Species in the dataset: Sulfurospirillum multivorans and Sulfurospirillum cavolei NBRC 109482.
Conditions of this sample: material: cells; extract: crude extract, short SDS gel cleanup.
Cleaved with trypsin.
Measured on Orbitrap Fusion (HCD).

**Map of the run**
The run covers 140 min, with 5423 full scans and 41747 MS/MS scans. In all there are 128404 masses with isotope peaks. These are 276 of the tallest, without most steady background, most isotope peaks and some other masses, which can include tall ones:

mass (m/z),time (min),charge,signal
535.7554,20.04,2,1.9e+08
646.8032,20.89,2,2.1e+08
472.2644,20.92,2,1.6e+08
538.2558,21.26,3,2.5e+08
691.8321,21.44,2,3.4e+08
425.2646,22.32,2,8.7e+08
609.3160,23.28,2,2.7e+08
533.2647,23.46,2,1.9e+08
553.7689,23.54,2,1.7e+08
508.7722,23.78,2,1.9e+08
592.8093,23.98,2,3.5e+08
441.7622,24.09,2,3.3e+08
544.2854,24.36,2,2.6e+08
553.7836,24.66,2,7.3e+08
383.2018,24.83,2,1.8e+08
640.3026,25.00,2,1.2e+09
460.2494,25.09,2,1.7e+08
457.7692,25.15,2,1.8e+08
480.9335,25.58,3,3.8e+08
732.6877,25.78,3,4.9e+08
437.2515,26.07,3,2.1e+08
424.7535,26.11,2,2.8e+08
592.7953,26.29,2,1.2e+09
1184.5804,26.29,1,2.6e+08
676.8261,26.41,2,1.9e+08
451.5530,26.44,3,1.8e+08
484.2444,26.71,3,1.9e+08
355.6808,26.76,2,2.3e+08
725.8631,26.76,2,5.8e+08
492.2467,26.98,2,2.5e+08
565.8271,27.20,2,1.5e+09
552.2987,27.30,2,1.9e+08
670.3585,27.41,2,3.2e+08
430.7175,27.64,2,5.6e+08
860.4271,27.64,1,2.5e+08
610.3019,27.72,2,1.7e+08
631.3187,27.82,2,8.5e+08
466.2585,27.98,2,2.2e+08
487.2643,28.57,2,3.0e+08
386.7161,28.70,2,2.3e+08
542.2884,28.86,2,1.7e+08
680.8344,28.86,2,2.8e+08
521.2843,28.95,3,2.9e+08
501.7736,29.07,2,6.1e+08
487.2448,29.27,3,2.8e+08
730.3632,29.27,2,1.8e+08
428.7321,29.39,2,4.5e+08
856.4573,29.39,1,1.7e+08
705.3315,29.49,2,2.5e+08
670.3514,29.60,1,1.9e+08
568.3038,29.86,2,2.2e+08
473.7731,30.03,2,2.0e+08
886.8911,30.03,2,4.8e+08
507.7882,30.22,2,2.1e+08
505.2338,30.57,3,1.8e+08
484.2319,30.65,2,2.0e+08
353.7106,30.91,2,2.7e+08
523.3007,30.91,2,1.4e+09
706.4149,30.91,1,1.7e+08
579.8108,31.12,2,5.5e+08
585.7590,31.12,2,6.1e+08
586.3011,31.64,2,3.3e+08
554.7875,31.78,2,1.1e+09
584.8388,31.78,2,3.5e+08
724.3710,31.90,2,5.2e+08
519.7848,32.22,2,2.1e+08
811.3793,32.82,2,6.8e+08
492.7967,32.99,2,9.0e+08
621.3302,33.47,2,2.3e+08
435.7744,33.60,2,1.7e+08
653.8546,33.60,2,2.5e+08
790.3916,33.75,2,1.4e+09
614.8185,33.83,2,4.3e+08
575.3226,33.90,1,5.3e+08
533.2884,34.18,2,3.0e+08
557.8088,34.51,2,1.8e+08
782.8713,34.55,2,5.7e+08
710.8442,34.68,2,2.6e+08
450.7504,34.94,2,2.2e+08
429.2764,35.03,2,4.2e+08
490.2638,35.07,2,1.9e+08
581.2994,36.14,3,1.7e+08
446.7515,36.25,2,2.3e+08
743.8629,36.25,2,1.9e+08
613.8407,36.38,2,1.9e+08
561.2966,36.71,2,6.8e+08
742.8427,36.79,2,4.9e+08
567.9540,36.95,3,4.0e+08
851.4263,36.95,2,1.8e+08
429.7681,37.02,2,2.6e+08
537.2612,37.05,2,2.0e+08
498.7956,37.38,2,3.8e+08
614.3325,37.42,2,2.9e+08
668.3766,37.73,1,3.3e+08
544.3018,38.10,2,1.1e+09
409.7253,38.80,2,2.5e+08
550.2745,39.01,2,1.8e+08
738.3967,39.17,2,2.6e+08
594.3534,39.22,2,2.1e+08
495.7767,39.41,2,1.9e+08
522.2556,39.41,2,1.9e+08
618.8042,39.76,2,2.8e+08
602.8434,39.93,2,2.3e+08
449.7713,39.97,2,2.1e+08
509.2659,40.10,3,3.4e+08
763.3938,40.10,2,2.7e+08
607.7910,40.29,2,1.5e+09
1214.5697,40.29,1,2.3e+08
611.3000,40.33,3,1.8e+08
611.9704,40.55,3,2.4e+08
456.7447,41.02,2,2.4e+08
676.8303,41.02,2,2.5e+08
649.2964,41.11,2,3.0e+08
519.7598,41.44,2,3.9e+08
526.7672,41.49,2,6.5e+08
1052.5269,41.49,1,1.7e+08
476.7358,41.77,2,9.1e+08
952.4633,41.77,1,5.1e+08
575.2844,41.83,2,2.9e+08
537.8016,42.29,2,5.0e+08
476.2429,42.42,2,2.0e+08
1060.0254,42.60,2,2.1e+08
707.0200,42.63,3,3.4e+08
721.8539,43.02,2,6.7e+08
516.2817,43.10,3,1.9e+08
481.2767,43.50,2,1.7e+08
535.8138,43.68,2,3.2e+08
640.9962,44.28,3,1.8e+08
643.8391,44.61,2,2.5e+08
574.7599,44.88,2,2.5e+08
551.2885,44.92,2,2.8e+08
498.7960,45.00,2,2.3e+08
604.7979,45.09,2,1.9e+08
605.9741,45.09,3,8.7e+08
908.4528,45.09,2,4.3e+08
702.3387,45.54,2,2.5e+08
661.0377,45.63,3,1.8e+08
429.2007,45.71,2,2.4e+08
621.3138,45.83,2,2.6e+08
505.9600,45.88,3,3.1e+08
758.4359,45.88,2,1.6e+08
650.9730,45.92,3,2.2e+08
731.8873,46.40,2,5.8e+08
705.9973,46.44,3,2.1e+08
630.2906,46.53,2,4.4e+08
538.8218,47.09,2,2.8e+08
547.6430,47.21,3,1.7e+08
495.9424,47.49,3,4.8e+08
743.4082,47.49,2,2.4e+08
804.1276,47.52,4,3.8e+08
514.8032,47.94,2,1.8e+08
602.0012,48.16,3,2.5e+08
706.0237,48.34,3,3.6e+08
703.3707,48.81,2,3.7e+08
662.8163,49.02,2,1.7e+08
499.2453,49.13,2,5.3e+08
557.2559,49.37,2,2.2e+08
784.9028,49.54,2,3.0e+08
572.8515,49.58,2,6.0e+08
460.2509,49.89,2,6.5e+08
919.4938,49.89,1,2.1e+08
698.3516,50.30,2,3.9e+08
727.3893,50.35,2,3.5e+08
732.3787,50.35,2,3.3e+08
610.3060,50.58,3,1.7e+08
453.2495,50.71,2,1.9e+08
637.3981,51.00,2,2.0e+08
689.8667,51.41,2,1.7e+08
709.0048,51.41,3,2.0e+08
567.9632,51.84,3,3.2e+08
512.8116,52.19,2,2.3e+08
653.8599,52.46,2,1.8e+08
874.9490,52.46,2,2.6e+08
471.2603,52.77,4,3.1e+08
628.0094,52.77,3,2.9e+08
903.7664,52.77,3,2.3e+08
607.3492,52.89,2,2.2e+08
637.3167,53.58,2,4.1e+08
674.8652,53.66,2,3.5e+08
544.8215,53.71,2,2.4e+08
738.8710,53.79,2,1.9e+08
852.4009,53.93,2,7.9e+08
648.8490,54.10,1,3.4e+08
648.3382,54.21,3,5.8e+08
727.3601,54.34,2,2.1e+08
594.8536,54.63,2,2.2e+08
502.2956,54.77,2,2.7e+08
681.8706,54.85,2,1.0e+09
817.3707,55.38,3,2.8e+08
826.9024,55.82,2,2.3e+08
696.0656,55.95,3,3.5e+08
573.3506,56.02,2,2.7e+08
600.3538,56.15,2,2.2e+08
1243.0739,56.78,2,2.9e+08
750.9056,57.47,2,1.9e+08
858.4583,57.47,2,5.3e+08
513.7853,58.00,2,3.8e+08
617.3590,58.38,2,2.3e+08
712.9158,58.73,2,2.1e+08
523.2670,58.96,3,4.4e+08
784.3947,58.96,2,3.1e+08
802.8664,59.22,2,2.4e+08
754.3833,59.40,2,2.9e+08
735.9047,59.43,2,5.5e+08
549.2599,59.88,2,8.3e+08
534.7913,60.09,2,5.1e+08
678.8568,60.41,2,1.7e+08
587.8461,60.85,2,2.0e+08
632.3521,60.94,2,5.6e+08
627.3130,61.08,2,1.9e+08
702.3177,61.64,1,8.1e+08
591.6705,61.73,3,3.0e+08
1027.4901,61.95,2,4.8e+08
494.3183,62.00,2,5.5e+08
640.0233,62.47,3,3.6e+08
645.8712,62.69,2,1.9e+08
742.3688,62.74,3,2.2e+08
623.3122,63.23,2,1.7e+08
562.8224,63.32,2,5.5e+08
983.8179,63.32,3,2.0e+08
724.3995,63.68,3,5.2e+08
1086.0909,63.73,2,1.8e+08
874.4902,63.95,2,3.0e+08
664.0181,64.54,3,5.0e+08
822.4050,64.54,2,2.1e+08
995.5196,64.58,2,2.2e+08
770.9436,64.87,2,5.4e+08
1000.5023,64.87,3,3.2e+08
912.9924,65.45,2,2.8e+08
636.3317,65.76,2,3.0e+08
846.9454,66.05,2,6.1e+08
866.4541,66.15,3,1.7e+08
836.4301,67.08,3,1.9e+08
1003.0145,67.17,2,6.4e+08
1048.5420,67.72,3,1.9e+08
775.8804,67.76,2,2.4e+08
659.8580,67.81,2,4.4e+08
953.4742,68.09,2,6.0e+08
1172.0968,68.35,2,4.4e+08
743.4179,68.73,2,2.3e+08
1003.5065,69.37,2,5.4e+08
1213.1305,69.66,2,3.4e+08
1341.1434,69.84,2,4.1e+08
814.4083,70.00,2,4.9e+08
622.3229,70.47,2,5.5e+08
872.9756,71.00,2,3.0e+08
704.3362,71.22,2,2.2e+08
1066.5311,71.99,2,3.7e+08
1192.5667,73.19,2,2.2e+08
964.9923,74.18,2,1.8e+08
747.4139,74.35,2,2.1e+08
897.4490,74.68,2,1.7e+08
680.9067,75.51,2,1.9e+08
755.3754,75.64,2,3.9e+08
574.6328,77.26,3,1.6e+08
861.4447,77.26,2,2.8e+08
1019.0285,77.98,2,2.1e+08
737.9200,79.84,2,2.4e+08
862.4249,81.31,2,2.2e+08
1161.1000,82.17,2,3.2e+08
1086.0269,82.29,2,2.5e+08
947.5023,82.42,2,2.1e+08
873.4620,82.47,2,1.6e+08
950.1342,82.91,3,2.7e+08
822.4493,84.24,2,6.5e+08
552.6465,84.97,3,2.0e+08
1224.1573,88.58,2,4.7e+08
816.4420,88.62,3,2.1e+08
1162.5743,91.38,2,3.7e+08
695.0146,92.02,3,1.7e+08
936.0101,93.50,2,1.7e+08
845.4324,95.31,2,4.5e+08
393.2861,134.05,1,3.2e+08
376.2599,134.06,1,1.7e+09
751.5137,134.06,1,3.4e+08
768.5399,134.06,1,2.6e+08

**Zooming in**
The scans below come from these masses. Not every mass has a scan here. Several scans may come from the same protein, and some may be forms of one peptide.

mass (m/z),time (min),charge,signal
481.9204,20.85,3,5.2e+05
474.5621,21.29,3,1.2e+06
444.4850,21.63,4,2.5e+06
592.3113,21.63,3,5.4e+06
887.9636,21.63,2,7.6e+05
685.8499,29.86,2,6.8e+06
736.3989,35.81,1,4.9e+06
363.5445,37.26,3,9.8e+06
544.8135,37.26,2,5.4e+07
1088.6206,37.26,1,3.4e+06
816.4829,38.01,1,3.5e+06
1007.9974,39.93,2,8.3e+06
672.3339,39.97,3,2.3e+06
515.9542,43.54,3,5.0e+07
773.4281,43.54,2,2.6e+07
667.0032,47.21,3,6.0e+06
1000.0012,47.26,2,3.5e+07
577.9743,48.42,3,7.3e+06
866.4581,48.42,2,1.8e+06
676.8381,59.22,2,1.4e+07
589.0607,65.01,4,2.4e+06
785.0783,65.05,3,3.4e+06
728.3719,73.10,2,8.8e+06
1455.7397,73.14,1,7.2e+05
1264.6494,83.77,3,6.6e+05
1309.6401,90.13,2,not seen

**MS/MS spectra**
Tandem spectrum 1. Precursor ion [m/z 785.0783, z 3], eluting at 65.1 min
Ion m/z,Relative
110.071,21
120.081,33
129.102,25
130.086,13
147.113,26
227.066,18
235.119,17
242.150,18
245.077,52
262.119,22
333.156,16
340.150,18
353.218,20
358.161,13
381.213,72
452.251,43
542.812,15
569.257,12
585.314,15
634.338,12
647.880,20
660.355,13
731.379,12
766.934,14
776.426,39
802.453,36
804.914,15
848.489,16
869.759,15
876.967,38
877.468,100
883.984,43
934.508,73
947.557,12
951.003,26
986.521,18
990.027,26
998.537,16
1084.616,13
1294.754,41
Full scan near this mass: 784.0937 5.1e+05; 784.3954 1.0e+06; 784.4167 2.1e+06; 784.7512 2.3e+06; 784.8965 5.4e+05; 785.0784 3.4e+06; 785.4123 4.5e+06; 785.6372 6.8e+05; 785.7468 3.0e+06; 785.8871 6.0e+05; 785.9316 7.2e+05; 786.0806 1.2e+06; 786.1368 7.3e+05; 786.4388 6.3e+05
Best match: EDLQTYATHPIHVEVVNFIK (99%)
Protein: Dabb family protein (SMUL_3233, A0AA86AQB6)
Peak annotations:
- immonium H, 110.071
- immonium F, 120.081
- y1-H2O, 129.102
- y1-NH3, 130.086
- y1, 147.113
- b2-H2O, 227.066
- HP internal, 235.119
- LQ internal, 242.150
- b2, 245.077
- NF internal, 262.119
- b3-H2O, 340.150
- b3, 358.161
- y9 2+, 542.812
- b5-H2O, 569.257
- y11 2+, 647.880
- y13 2+, 766.934
- y14 2+, 802.453
- y7, 848.489
- y15 2+, 883.984
- y16 2+, 934.508
- y8, 947.557
- y17-NH3 2+, 990.027
- y17 2+, 998.537
- y9, 1084.616
- y11, 1294.754

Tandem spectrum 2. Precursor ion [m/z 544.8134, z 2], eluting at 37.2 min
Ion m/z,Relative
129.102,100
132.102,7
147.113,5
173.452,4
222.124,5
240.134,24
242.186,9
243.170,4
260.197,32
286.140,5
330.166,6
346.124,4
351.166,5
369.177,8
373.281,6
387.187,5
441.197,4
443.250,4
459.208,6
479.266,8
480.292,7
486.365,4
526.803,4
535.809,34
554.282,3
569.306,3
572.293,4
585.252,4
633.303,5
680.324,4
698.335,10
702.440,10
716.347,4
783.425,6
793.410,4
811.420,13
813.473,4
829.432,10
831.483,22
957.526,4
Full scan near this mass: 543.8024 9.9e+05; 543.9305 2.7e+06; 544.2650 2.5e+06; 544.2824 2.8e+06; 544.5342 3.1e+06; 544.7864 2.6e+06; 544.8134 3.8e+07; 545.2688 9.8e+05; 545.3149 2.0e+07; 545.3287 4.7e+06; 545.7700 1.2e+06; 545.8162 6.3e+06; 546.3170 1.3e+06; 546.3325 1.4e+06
Best match: EKESELLKI (99%)
Protein: Ribosome-recycling factor (frr, A0AA86AQA5)
Peak annotations:
- y1, 132.102
- b2-H2O, 240.134
- y2-H2O, 242.186
- y2-NH3, 243.170
- y2, 260.197
- SEL internal, 330.166
- ESE internal, 346.124
- b3-H2O, 369.177
- y3, 373.281
- b3, 387.187
- SELL internal, 443.250
- ESEL internal, 459.208
- b8 2+, 479.266
- y8 2+, 480.292
- y4, 486.365
- parent-H2O 2+, 535.809
- b5-H2O, 585.252
- b6-H2O, 698.335
- y6, 702.440
- b6, 716.347
- b7-H2O, 811.420
- y7-H2O, 813.473
- b7, 829.432
- y7, 831.483
- b8, 957.526

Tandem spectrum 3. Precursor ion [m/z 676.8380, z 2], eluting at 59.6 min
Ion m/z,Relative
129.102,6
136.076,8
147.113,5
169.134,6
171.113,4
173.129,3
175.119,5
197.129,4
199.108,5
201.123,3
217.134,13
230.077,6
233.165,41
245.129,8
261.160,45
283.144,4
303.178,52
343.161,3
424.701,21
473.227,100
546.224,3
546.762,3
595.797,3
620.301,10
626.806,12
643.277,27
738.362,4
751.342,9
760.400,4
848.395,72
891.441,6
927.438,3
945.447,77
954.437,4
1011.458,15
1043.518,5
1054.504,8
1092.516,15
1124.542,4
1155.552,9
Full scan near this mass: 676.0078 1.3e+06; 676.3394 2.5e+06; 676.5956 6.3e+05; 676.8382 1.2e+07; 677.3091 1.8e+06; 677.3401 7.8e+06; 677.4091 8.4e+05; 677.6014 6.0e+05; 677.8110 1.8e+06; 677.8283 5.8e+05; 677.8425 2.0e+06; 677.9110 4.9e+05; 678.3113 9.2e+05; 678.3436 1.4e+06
Best match: LFFPPMTTDQR (98%)
Protein: Ribosome-recycling factor (frr, A0AA86AQA5)
Peak annotations:
- y1, 175.119
- FP-CO internal, 217.134
- a2, 233.165
- FP internal, 245.129
- b2, 261.160
- y2, 303.178
- y7 2+, 424.701
- y8 2+, 473.227
- PMTTD internal, 546.224
- y9 2+, 546.762
- y5, 620.301
- PPMTTD internal, 643.277
- y6, 751.342
- y7, 848.395
- y8-H2O, 927.438
- y8, 945.447
- y9, 1092.516
Looks chimeric with: NDLGSEFMGLDR (2+, m/z 677.31): b2 230.077, b3 343.161, y6 738.362, y8 954.437, y9 1011.458, y10 1124.542

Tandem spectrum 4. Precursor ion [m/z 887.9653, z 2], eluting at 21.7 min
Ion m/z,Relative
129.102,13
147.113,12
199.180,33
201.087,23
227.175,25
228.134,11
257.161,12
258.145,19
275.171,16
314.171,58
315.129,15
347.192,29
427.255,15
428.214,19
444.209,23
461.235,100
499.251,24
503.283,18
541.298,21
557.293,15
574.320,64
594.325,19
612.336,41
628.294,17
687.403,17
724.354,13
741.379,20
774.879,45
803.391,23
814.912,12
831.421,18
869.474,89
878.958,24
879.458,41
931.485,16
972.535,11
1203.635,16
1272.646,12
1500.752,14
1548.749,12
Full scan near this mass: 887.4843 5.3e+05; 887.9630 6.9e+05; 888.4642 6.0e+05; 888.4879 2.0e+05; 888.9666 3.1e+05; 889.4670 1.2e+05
Best match: IITEDGSKKGQDEVQK (99%)
Protein: Ribosome-recycling factor (frr, A0AA86AQA5)
Peak annotations:
- y1-H2O, 129.102
- y1, 147.113
- a2, 199.180
- b2, 227.175
- y2-H2O, 257.161
- y2-NH3, 258.145
- y2, 275.171
- y4, 503.283
- y13 2+, 724.354
- y14 2+, 774.879
- y7, 803.391
- b15 2+, 814.912
- y15 2+, 831.421
- parent-H2O 2+, 878.958
- parent-NH3 2+, 879.458
- y8, 931.485
- b9, 972.535
- y11, 1203.635
- b12, 1272.646
- b14, 1500.752
- y14, 1548.749

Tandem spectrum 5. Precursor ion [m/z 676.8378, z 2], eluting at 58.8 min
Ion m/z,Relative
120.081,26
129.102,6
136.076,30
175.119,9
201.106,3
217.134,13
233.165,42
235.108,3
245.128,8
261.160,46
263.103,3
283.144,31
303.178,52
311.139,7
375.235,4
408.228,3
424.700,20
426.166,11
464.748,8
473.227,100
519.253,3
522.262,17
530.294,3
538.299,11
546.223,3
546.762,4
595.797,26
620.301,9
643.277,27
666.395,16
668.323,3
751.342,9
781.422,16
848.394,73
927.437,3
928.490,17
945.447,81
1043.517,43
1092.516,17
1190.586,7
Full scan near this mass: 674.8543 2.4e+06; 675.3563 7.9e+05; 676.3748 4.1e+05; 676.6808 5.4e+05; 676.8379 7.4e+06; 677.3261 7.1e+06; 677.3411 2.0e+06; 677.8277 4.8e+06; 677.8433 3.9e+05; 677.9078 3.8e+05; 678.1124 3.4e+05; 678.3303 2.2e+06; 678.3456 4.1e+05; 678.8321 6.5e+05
The same precursor as scan 3. Recurring here: scan 3's y5, y6, y7, y7 2+, y8, y8 2+, y9 and y9 2+.
Best match: LFFPPMTTDQR (98%)
Protein: Ribosome-recycling factor (frr, A0AA86AQA5)
Peak annotations:
- immonium F, 120.081
- y1, 175.119
- FP-CO internal, 217.134
- a2, 233.165
- FP internal, 245.128
- b2, 261.160
- y2, 303.178
- b3, 408.228
- y7 2+, 424.700
- y8 2+, 473.227
- y4, 519.253
- PMTTD internal, 546.223
- y9 2+, 546.762
- y5, 620.301
- PPMTTD internal, 643.277
- parent-NH3 2+, 668.323
- y6, 751.342
- y7, 848.394
- y8-H2O, 927.437
- y8, 945.447
- y9, 1092.516

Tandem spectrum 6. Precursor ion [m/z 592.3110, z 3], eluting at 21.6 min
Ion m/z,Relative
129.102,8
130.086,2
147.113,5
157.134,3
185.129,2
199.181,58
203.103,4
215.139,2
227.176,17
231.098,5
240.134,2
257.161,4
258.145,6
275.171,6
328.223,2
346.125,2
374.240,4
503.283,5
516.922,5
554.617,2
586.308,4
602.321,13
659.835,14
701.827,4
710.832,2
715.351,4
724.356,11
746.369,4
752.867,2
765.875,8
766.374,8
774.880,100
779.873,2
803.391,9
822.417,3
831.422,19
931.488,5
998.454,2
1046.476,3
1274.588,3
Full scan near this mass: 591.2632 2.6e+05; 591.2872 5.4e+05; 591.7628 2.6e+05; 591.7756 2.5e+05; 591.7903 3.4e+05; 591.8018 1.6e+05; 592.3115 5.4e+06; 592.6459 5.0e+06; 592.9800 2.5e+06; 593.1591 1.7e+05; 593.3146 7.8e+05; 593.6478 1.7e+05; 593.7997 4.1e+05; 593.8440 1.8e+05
The same neutral mass as scan 4, at another charge and at about the same time. Shared peaks include scan 4's y1, y2, y4, y7, y8, y13 2+, y14 2+ and y15 2+.
Best match: IITEDGSKKGQDEVQK (99%)
Protein: Ribosome-recycling factor (frr, A0AA86AQA5)
Peak annotations:
- y1-H2O, 129.102
- y1-NH3, 130.086
- y1, 147.113
- a2, 199.181
- TE-CO internal, 203.103
- IT internal, 215.139
- b2, 227.176
- TE internal, 231.098
- y2-H2O, 257.161
- y2-NH3, 258.145
- y2, 275.171
- b3, 328.223
- TED internal, 346.125
- y3, 374.240
- y4, 503.283
- y14 3+, 516.922
- y15 3+, 554.617
- parent-H2O 3+, 586.308
- y11 2+, 602.321
- y12 2+, 659.835
- y13-H2O 2+, 715.351
- y13 2+, 724.356
- y6, 746.369
- y14-H2O 2+, 765.875
- y14-NH3 2+, 766.374
- y14 2+, 774.880
- y7, 803.391
- y15-H2O 2+, 822.417
- y15 2+, 831.422
- y8, 931.488

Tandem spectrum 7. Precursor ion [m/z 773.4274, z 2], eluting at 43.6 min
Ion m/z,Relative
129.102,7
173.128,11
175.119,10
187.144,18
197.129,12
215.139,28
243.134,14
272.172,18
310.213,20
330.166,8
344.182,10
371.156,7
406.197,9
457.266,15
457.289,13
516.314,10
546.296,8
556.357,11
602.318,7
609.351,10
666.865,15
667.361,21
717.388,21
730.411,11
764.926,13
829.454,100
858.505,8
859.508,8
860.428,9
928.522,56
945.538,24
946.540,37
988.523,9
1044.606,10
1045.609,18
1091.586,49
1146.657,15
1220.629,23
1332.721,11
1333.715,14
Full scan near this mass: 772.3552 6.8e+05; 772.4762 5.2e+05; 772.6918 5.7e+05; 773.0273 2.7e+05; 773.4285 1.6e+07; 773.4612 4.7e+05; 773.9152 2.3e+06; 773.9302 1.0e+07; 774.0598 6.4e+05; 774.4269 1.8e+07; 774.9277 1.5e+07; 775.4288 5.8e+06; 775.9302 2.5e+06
Best match: ITDATVSKVDELVR (99%)
Protein: Ribosome-recycling factor (frr, A0AA86AQA5)
Peak annotations:
- y1, 175.119
- a2, 187.144
- b2-H2O, 197.129
- b2, 215.139
- b3, 330.166
- y4, 516.314
- y6, 730.411
- y7, 858.505
- y7 M+1, 859.508
- y8, 945.538
- y9, 1044.606

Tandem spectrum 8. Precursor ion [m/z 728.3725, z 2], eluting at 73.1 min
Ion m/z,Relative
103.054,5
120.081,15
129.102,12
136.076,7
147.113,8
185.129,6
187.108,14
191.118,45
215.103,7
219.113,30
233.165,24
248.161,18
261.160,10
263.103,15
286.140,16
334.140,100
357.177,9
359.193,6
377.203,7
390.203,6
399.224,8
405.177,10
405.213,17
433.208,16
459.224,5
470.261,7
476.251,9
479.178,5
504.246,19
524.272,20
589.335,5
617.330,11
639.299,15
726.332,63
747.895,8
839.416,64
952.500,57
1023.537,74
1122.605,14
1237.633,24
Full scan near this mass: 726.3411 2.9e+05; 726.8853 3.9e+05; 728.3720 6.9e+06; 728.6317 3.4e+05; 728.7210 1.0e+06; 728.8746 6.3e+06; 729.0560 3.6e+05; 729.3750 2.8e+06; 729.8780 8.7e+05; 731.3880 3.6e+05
Best match: AFDVALISDFETK (99%)
Protein: Dabb family protein (SMUL_3233, A0AA86AQB6)
Peak annotations:
- immonium F, 120.081
- y1-H2O, 129.102
- y1, 147.113
- AL internal, 185.129
- DV-CO internal, 187.108
- a2, 191.118
- DV internal, 215.103
- b2, 219.113
- y2, 248.161
- FD internal, 263.103
- DVA internal, 286.140
- b3, 334.140
- y3-H2O, 359.193
- y3, 377.203
- DVAL internal, 399.224
- a4, 405.213
- b4, 433.208
- a5, 476.251
- SDFE internal, 479.178
- b5, 504.246
- y4, 524.272
- a6, 589.335
- b6, 617.330
- y5, 639.299
- y6, 726.332
- y7, 839.416
- y8, 952.500
- y9, 1023.537
- y10, 1122.605
- y11, 1237.633

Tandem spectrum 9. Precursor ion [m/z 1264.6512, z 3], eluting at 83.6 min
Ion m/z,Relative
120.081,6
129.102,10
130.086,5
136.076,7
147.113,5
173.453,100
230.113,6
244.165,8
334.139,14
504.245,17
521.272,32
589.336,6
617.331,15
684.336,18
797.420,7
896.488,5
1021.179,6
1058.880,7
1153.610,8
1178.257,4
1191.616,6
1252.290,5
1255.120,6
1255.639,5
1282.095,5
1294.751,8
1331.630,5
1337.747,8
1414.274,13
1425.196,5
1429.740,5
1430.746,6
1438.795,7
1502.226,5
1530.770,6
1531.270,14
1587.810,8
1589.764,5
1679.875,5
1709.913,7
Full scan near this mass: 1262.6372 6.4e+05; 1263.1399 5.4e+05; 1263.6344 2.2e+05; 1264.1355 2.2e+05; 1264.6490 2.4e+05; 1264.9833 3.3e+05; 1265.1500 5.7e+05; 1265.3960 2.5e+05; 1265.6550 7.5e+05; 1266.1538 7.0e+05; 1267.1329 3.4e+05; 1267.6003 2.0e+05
Best match: AFDVALISDFETKEDLQTYATHPIHVEVVNFIK isolated at M+2 (55%); alternatively AFDVALISDFETKEDLQ(deam)TYATHPIHVEVVNFIK isolated at M+1 (5%)
Protein: Dabb family protein (SMUL_3233, A0AA86AQB6), if the peptide is right
Peak annotations (top candidate):
- immonium F, 120.081
- y1-H2O, 129.102
- y1-NH3, 130.086
- immonium Y, 136.076
- y1, 147.113
- b3, 334.139
- b5, 504.245
- a6, 589.336
- b6, 617.331
- y11, 1294.751
- y24 2+, 1429.740
- y26 2+, 1530.770
- y26 2+ M+1, 1531.270

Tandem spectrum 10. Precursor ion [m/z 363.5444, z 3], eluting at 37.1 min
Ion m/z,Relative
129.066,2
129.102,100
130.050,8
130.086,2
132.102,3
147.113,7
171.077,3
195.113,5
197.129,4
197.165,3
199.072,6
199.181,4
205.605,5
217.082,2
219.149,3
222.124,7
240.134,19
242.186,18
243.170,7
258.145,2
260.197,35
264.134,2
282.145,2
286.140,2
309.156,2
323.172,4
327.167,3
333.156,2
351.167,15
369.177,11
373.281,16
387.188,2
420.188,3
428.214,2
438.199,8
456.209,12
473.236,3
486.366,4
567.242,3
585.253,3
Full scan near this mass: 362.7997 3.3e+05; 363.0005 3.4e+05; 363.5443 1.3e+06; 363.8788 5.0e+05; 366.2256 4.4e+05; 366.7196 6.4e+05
The same neutral mass as scan 2, at another charge and at about the same time. Recurring here: scan 2's b3, y1, y2, y3 and y4.
Best match: EKESELLKI (99%)
Protein: Ribosome-recycling factor (frr, A0AA86AQA5)
Peak annotations:
- y1, 132.102
- b2-H2O, 240.134
- y2-H2O, 242.186
- y2-NH3, 243.170
- b2, 258.145
- y2, 260.197
- b3-H2O, 369.177
- y3, 373.281
- b3, 387.188
- b4-H2O, 456.209
- y4, 486.366
- b5-H2O, 585.253

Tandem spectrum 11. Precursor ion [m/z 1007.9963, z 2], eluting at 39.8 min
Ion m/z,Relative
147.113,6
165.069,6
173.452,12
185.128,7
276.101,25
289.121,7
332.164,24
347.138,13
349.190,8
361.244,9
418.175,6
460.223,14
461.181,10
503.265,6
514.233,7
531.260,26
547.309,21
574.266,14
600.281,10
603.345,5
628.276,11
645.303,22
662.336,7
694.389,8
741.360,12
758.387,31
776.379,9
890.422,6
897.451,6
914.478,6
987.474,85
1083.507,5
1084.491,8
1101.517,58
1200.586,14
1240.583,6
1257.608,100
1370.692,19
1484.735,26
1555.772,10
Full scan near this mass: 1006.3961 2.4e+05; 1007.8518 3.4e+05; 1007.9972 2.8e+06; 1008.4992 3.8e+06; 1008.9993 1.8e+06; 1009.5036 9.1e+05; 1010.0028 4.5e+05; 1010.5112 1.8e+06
Best match: AIM(ox)QANIGVNPNNDGETIK (99%)
Protein: Ribosome-recycling factor (frr, A0AA86AQA5)
Peak annotations:
- y1, 147.113
- b2, 185.128
- M(ox)Q internal, 276.101
- b3, 332.164
- M(ox)QA internal, 347.138
- y3, 361.244
- b4, 460.223
- M(ox)QAN internal, 461.181
- a5, 503.265
- b5-NH3, 514.233
- b5, 531.260
- y5, 547.309
- b6-NH3, 628.276
- b6, 645.303
- y6, 662.336
- b7-CH4SO, 694.389
- b7-NH3, 741.360
- b7, 758.387
- y7, 776.379
- y8, 890.422
- b9-NH3, 897.451
- b9, 914.478
- y9, 987.474
- y10-H2O, 1083.507
- y10-NH3, 1084.491
- y10, 1101.517
- y11, 1200.586
- y12-NH3, 1240.583
- y12, 1257.608
- y13, 1370.692
- y14, 1484.735
- y15, 1555.772

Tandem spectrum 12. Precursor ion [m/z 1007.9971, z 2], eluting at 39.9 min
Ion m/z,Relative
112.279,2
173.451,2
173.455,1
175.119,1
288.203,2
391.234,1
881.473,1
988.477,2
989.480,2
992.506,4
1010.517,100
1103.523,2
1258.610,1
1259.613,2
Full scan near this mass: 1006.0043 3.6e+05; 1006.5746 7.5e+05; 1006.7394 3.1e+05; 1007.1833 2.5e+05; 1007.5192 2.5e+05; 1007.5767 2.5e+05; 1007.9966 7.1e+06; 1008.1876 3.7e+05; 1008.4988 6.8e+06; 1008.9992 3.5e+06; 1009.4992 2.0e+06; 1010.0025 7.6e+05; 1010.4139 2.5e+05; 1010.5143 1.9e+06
Best match: AIM(ox)QANIGVNPNNDGETIK (60%)
Protein: Ribosome-recycling factor (frr, A0AA86AQA5), if the peptide is right
Peak annotations:
- b10-H2O, 1010.517

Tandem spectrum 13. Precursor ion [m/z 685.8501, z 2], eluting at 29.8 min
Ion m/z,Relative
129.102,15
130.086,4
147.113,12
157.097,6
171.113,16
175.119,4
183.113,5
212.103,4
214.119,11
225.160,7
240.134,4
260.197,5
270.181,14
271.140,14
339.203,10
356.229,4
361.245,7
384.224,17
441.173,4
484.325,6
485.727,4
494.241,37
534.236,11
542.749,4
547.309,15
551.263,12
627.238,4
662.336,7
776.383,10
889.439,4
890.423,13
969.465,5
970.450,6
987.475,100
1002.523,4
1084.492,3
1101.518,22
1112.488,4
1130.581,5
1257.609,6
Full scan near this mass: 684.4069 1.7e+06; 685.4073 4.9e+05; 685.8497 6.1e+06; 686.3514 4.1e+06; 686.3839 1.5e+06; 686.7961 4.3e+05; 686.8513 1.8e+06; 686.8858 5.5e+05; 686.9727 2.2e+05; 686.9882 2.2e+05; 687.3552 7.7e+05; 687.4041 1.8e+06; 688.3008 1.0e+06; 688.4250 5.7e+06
Compared with scan 11, this peptide measures about 644.29 Da lighter. Recurring here: that scan's y3, y5, y6, y7, y8, y9, y10 and y12. Shifted by that mass: scan 11's b9 to 270.181 (b3 here).
Best match: IGVNPNNDGETIK (99%)
Protein: Ribosome-recycling factor (frr, A0AA86AQA5)
Peak annotations:
- y1-H2O, 129.102
- y1-NH3, 130.086
- y1, 147.113
- GV internal, 157.097
- b2, 171.113
- NP internal, 212.103
- VN internal, 214.119
- y2, 260.197
- b3, 270.181
- GVN internal, 271.140
- a4, 356.229
- y3, 361.245
- b4, 384.224
- PNND internal, 441.173
- y9-NH3 2+, 485.727
- y9 2+, 494.241
- y10-NH3 2+, 542.749
- y5, 547.309
- y10 2+, 551.263
- PNNDGE internal, 627.238
- y6, 662.336
- y7, 776.383
- y8, 890.423
- y9-H2O, 969.465
- y9-NH3, 970.450
- y9, 987.475
- y10-NH3, 1084.492
- y10, 1101.518
- y12, 1257.609

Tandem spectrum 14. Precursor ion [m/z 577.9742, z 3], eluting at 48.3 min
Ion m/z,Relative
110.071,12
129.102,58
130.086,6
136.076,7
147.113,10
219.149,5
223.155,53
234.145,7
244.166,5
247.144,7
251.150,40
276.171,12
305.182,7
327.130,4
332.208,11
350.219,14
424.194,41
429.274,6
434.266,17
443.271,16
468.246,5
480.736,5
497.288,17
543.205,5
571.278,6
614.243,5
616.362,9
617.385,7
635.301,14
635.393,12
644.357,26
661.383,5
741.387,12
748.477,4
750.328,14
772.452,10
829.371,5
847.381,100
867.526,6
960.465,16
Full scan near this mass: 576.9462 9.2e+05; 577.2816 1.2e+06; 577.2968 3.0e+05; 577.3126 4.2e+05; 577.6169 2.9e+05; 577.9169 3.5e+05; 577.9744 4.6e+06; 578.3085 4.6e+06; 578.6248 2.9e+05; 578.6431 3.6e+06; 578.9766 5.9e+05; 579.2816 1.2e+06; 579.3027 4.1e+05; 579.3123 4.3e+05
Best match: HIVFFKLPDNSEASK (99%)
Protein: Dabb family protein (SMUL_3233, A0AA86AQB6)
Peak annotations:
- immonium H, 110.071
- y1-H2O, 129.102
- y1-NH3, 130.086
- y1, 147.113
- VF-CO internal, 219.149
- a2, 223.155
- y2, 234.145
- VF internal, 247.144
- b2, 251.150
- FK internal, 276.171
- y3, 305.182
- PDN internal, 327.130
- b3-H2O, 332.208
- b3, 350.219
- y8 2+, 424.194
- b7-H2O 2+, 434.266
- b7 2+, 443.271
- y9 2+, 480.736
- b4, 497.288
- PDNSE internal, 543.205
- PDNSEA internal, 614.243
- a5, 616.362
- y6, 635.301
- b5, 644.357
- y13 2+, 741.387
- y7, 750.328
- b6, 772.452
- y8-H2O, 829.371
- y8, 847.381
- b7-H2O, 867.526
- y9, 960.465

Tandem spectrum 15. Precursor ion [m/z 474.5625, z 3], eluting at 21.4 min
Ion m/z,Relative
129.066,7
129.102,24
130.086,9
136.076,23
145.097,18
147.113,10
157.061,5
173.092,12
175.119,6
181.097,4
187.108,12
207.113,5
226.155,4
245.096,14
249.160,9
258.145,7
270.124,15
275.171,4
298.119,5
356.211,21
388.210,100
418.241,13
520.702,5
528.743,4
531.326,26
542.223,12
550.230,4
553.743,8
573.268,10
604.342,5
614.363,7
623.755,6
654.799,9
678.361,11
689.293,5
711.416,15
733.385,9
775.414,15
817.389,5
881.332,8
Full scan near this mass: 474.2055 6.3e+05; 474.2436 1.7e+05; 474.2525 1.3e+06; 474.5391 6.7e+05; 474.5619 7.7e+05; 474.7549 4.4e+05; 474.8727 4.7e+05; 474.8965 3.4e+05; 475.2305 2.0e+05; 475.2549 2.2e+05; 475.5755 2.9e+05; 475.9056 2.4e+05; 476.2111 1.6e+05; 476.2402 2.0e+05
Best match: IYAEQKEHM(ox)EK (99%)
Protein: Ribosome-recycling factor (frr, A0AA86AQA5)
Peak annotations:
- y1-H2O, 129.102
- y1-NH3, 130.086
- immonium Y, 136.076
- y1, 147.113
- a2, 249.160
- y2-H2O, 258.145
- y8-H2O 2+, 528.743
- y9 2+, 573.268
- y10 2+, 654.799
- y5, 689.293
- b6, 733.385
- y6, 817.389

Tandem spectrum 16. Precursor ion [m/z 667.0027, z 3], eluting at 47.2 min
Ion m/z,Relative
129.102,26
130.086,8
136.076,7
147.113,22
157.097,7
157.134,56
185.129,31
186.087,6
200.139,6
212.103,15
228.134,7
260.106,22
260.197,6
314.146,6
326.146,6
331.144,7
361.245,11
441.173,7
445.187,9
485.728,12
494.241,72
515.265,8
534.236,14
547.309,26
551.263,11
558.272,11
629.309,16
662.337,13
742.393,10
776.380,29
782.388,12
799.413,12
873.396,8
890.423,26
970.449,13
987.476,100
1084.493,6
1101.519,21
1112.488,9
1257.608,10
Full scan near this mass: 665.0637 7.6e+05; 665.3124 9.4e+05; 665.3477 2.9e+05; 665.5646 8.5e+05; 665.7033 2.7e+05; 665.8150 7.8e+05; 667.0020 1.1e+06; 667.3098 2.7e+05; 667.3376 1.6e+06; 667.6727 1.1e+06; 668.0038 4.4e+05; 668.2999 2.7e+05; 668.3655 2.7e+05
Relative to scan 11, this peptide measures about 15.99 Da lighter. Shared peaks include that scan's y3, y5, y6, y7, y8, y9, y10 and y12. Shifted by that mass: that scan's b5 to 515.265, b6 to 629.309, b7 to 742.393.
Best match: AIMQANIGVNPNNDGETIK (99%)
Protein: Ribosome-recycling factor (frr, A0AA86AQA5)
Peak annotations:
- y1-H2O, 129.102
- y1-NH3, 130.086
- y1, 147.113
- GV internal, 157.097
- a2, 157.134
- b2, 185.129
- AN internal, 186.087
- NI-CO internal, 200.139
- NP internal, 212.103
- NI internal, 228.134
- MQ internal, 260.106
- y2, 260.197
- QAN internal, 314.146
- NPN internal, 326.146
- MQA internal, 331.144
- y3, 361.245
- PNND internal, 441.173
- MQAN internal, 445.187
- y9-NH3 2+, 485.728
- y9 2+, 494.241
- b5, 515.265
- y5, 547.309
- y10 2+, 551.263
- b6, 629.309
- y6, 662.337
- b7, 742.393
- y7, 776.380
- b8-NH3, 782.388
- b8, 799.413
- y8-NH3, 873.396
- y8, 890.423
- y9-NH3, 970.449
- y9, 987.476
- y10-NH3, 1084.493
- y10, 1101.519
- y12, 1257.608

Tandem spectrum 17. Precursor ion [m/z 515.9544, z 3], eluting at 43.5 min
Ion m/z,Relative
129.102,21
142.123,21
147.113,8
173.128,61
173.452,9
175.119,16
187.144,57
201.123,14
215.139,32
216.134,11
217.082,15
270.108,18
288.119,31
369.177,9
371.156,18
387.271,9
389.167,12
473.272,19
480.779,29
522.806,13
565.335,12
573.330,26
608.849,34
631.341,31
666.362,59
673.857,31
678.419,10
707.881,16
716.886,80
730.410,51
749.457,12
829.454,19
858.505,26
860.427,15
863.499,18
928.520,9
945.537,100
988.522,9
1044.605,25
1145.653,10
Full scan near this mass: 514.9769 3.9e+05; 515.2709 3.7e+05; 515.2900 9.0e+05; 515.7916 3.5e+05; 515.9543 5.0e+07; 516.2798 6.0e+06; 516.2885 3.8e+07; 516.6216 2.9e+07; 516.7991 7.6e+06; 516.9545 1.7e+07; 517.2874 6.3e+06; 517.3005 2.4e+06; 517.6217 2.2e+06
The same neutral mass as scan 7, at another charge and at about the same time. Shared peaks include scan 7's b2, y1, y6, y7, y8 and y9.
Best match: ITDATVSKVDELVR (99%)
Protein: Ribosome-recycling factor (frr, A0AA86AQA5)
Peak annotations:
- TV-CO internal, 173.128
- y1, 175.119
- a2, 187.144
- TV internal, 201.123
- b2, 215.139
- SK internal, 216.134
- TD internal, 217.082
- TDA-H2O internal, 270.108
- TDA internal, 288.119
- y3, 387.271
- TDAT internal, 389.167
- y8 2+, 473.272
- y9 2+, 522.806
- y10 2+, 573.330
- y11 2+, 608.849
- y5, 631.341
- y12 2+, 666.362
- y13-H2O 2+, 707.881
- y13 2+, 716.886
- y6, 730.410
- y7, 858.505
- y8, 945.537
- y9, 1044.605
- y10, 1145.653

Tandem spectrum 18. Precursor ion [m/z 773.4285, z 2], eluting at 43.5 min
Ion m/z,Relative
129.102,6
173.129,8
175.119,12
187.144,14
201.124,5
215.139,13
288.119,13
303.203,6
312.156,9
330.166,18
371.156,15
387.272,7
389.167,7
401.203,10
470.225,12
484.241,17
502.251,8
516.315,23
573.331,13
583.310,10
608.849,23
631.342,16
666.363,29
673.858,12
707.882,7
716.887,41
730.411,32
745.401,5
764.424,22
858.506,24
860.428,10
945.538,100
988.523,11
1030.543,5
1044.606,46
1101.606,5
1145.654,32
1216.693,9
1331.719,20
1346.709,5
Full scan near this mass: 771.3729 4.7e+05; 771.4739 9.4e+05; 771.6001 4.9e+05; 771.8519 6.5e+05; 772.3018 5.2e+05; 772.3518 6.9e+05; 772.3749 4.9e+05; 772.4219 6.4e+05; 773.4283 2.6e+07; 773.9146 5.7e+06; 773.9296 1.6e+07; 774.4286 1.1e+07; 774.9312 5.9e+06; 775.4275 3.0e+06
Same neutral mass as scan 17, in a different charge state and at about the same time. The peaks in common include scan 17's y7, y8, y9, y10, y10 2+, y11 2+, y12 2+ and y13 2+.
Best match: ITDATVSKVDELVR (99%)
Protein: Ribosome-recycling factor (frr, A0AA86AQA5)
Peak annotations:
- TV-CO internal, 173.129
- y1, 175.119
- a2, 187.144
- TV internal, 201.124
- b2, 215.139
- TDA internal, 288.119
- b3-H2O, 312.156
- b3, 330.166
- y3, 387.272
- TDAT internal, 389.167
- b4, 401.203
- b5-H2O, 484.241
- b5, 502.251
- y4, 516.315
- y10 2+, 573.331
- b6-H2O, 583.310
- y11 2+, 608.849
- y5, 631.342
- y12 2+, 666.363
- y13-H2O 2+, 707.882
- y13 2+, 716.887
- y6, 730.411
- parent-H2O 2+, 764.424
- y7, 858.506
- y8, 945.538
- b10, 1030.543
- y9, 1044.606
- y10, 1145.654
- y11, 1216.693
- y12, 1331.719

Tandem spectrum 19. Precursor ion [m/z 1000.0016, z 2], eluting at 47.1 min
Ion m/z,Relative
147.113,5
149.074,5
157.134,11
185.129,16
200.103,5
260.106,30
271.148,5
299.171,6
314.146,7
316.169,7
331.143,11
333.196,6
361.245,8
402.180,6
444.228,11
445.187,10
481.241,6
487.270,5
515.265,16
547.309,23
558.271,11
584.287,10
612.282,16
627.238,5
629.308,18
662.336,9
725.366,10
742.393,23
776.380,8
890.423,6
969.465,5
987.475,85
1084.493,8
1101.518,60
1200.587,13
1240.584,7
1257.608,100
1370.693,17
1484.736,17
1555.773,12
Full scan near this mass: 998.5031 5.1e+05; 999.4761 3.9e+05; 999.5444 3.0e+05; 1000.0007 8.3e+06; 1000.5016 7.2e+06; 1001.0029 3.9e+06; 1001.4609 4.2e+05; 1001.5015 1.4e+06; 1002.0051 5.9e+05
Same neutral mass as scan 16, at another charge and at about the same time. Shared peaks include scan 16's y3, y5, y6, y7, y8, y9, y10 and y12.
Best match: AIMQANIGVNPNNDGETIK (99%)
Protein: Ribosome-recycling factor (frr, A0AA86AQA5)
Peak annotations:
- y1, 147.113
- a2, 157.134
- b2, 185.129
- QA internal, 200.103
- MQ internal, 260.106
- ANI internal, 299.171
- QAN internal, 314.146
- b3, 316.169
- MQA internal, 331.143
- y3, 361.245
- b4, 444.228
- MQAN internal, 445.187
- a5, 487.270
- b5, 515.265
- y5, 547.309
- b6-NH3, 612.282
- PNNDGE internal, 627.238
- b6, 629.308
- y6, 662.336
- b7-NH3, 725.366
- b7, 742.393
- y7, 776.380
- y8, 890.423
- y9-H2O, 969.465
- y9, 987.475
- y10-NH3, 1084.493
- y10, 1101.518
- y11, 1200.587
- y12-NH3, 1240.584
- y12, 1257.608
- y13, 1370.693
- y14, 1484.736
- y15, 1555.773

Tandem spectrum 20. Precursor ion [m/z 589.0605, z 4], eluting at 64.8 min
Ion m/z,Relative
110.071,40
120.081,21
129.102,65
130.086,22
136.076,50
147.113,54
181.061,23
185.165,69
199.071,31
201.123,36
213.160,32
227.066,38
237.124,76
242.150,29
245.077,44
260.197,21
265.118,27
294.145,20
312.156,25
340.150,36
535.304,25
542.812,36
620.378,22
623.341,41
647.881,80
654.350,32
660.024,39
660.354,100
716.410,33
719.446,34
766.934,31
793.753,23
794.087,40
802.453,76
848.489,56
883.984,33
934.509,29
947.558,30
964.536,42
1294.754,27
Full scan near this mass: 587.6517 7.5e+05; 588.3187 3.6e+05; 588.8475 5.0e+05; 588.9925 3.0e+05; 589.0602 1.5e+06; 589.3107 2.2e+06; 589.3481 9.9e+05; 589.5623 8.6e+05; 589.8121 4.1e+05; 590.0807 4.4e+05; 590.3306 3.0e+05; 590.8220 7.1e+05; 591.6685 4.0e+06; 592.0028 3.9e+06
Same neutral mass as scan 1, at another charge and at about the same time. The peaks in common include that scan's y8, y9 2+, y11, y11 2+, y13 2+, y14 2+, y15 2+ and y16 2+.
Best match: EDLQTYATHPIHVEVVNFIK (99%)
Protein: Dabb family protein (SMUL_3233, A0AA86AQB6)
Peak annotations:
- immonium H, 110.071
- immonium F, 120.081
- y1-H2O, 129.102
- y1-NH3, 130.086
- immonium Y, 136.076
- y1, 147.113
- b2-H2O, 227.066
- TY-CO internal, 237.124
- LQ internal, 242.150
- b2, 245.077
- y2, 260.197
- TY internal, 265.118
- b3-H2O, 340.150
- y14 3+, 535.304
- y9 2+, 542.812
- y5, 620.378
- y16 3+, 623.341
- y11 2+, 647.881
- y12 2+, 716.410
- y6, 719.446
- y13 2+, 766.934
- y14 2+, 802.453
- y7, 848.489
- y15 2+, 883.984
- y16 2+, 934.509
- y8, 947.558
- y11, 1294.754

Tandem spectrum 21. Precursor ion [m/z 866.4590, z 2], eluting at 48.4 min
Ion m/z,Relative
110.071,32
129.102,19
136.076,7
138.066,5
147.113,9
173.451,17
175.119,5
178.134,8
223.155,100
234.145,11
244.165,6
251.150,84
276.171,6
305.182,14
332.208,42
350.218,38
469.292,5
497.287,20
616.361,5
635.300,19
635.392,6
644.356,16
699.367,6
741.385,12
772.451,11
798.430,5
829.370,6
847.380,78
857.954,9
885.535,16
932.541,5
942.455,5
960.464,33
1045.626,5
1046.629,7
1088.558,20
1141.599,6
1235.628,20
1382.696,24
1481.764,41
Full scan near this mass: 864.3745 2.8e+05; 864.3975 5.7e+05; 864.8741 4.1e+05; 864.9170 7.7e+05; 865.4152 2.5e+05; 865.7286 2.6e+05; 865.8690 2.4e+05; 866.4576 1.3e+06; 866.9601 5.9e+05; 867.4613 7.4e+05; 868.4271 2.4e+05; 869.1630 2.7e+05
Same neutral mass as scan 14, in a different charge state and at about the same time. The peaks in common include that scan's b6, y1, y2, y3, y6, y8, y9 and y13 2+.
Best match: HIVFFKLPDNSEASK (99%)
Protein: Dabb family protein (SMUL_3233, A0AA86AQB6)
Peak annotations:
- immonium H, 110.071
- y1-H2O, 129.102
- y1, 147.113
- a2, 223.155
- y2, 234.145
- b2, 251.150
- FK internal, 276.171
- y3, 305.182
- b3-H2O, 332.208
- b3, 350.218
- a4, 469.292
- b4, 497.287
- a5, 616.361
- y6, 635.300
- b5, 644.356
- y13 2+, 741.385
- b6, 772.451
- y8-H2O, 829.370
- y8, 847.380
- b7, 885.535
- y9-H2O, 942.455
- y9, 960.464
- y10, 1088.558
- y11, 1235.628
- y12, 1382.696
- y13, 1481.764

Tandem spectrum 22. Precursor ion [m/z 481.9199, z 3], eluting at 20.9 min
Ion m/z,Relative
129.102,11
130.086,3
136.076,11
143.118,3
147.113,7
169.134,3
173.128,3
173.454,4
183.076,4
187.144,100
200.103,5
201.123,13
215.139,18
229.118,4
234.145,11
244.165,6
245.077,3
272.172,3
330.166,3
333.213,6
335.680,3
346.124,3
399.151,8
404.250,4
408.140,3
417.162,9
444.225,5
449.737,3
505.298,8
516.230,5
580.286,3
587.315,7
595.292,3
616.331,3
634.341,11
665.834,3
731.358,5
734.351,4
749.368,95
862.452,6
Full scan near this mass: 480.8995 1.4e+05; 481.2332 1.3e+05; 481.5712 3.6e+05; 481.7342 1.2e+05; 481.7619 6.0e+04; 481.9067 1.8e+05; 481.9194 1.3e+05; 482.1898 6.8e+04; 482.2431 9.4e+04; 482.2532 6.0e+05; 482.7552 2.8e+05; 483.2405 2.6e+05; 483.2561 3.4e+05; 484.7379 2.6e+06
Best match: LPDNSEASK(cam)QAVK (30%)
Protein: Dabb family protein (SMUL_3233, A0AA86AQB6), if the peptide is right
Peak annotations:
- y1-H2O, 129.102
- y1-NH3, 130.086
- y1, 147.113
- y12 3+, 444.225
- y12 2+, 665.834

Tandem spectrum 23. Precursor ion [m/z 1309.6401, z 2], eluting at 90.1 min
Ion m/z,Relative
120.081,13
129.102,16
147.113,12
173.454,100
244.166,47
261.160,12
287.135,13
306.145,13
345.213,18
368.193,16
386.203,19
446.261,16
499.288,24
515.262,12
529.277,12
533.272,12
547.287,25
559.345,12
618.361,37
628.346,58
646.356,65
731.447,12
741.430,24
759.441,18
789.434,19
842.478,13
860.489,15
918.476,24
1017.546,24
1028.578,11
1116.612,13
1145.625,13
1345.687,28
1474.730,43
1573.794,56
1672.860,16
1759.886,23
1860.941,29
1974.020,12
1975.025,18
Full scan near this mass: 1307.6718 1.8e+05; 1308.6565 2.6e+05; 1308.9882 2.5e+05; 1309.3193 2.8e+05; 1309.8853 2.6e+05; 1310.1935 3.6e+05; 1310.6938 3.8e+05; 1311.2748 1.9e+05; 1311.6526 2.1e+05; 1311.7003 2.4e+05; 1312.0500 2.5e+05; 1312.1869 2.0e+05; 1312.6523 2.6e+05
Best match: no reliable match

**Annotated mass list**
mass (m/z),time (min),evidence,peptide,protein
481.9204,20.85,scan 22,LPDNSEASK(cam)QAVK (only a guess),"Dabb family protein (A0AA86AQB6), if the peptide is right"
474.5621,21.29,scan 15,IYAEQKEHM(ox)EK,frr
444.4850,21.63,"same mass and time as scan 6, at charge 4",IITEDGSKKGQDEVQK,frr
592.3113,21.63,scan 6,IITEDGSKKGQDEVQK,frr
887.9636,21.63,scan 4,IITEDGSKKGQDEVQK,frr
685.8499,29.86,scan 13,IGVNPNNDGETIK,frr
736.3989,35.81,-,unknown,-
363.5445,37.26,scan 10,EKESELLKI,frr
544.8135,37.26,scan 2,EKESELLKI,frr
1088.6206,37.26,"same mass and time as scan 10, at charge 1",EKESELLKI,frr
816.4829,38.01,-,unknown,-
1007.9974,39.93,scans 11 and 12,AIM(ox)QANIGVNPNNDGETIK,frr
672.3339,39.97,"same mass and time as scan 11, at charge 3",AIM(ox)QANIGVNPNNDGETIK,frr
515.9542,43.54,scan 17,ITDATVSKVDELVR,frr
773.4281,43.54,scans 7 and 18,ITDATVSKVDELVR,frr
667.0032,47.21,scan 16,AIMQANIGVNPNNDGETIK,frr
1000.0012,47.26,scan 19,AIMQANIGVNPNNDGETIK,frr
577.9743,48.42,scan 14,HIVFFKLPDNSEASK,Dabb family protein (A0AA86AQB6)
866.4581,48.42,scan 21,HIVFFKLPDNSEASK,Dabb family protein (A0AA86AQB6)
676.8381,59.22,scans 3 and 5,LFFPPMTTDQR,frr
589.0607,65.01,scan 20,EDLQTYATHPIHVEVVNFIK,Dabb family protein (A0AA86AQB6)
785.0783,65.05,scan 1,EDLQTYATHPIHVEVVNFIK,Dabb family protein (A0AA86AQB6)
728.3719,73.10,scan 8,AFDVALISDFETK,Dabb family protein (A0AA86AQB6)
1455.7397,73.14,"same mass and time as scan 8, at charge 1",AFDVALISDFETK,Dabb family protein (A0AA86AQB6)
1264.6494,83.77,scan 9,AFDVALISDFETKEDLQTYATHPIHVEVVNFIK isolated at M+2 (uncertain),"Dabb family protein (A0AA86AQB6), if the peptide is right"
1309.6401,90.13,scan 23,unknown,-

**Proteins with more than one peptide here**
- Scans 1, 8, 14, 20 and 21: 3 peptides of Dabb family protein (SMUL_3233, A0AA86AQB6). These scans cover residues 4-18 and 50-82 of its 95 residues. Scans 9 and 22 may belong here too.
- Scans 2, 3, 4, 5, 6, 7, 10, 11, 13, 15, 16, 17, 18 and 19: 7 peptides of Ribosome-recycling factor (frr, A0AA86AQA5). These scans cover residues 6-16, 82-111 and 148-186 of its 186 residues. Scan 12 may belong here too.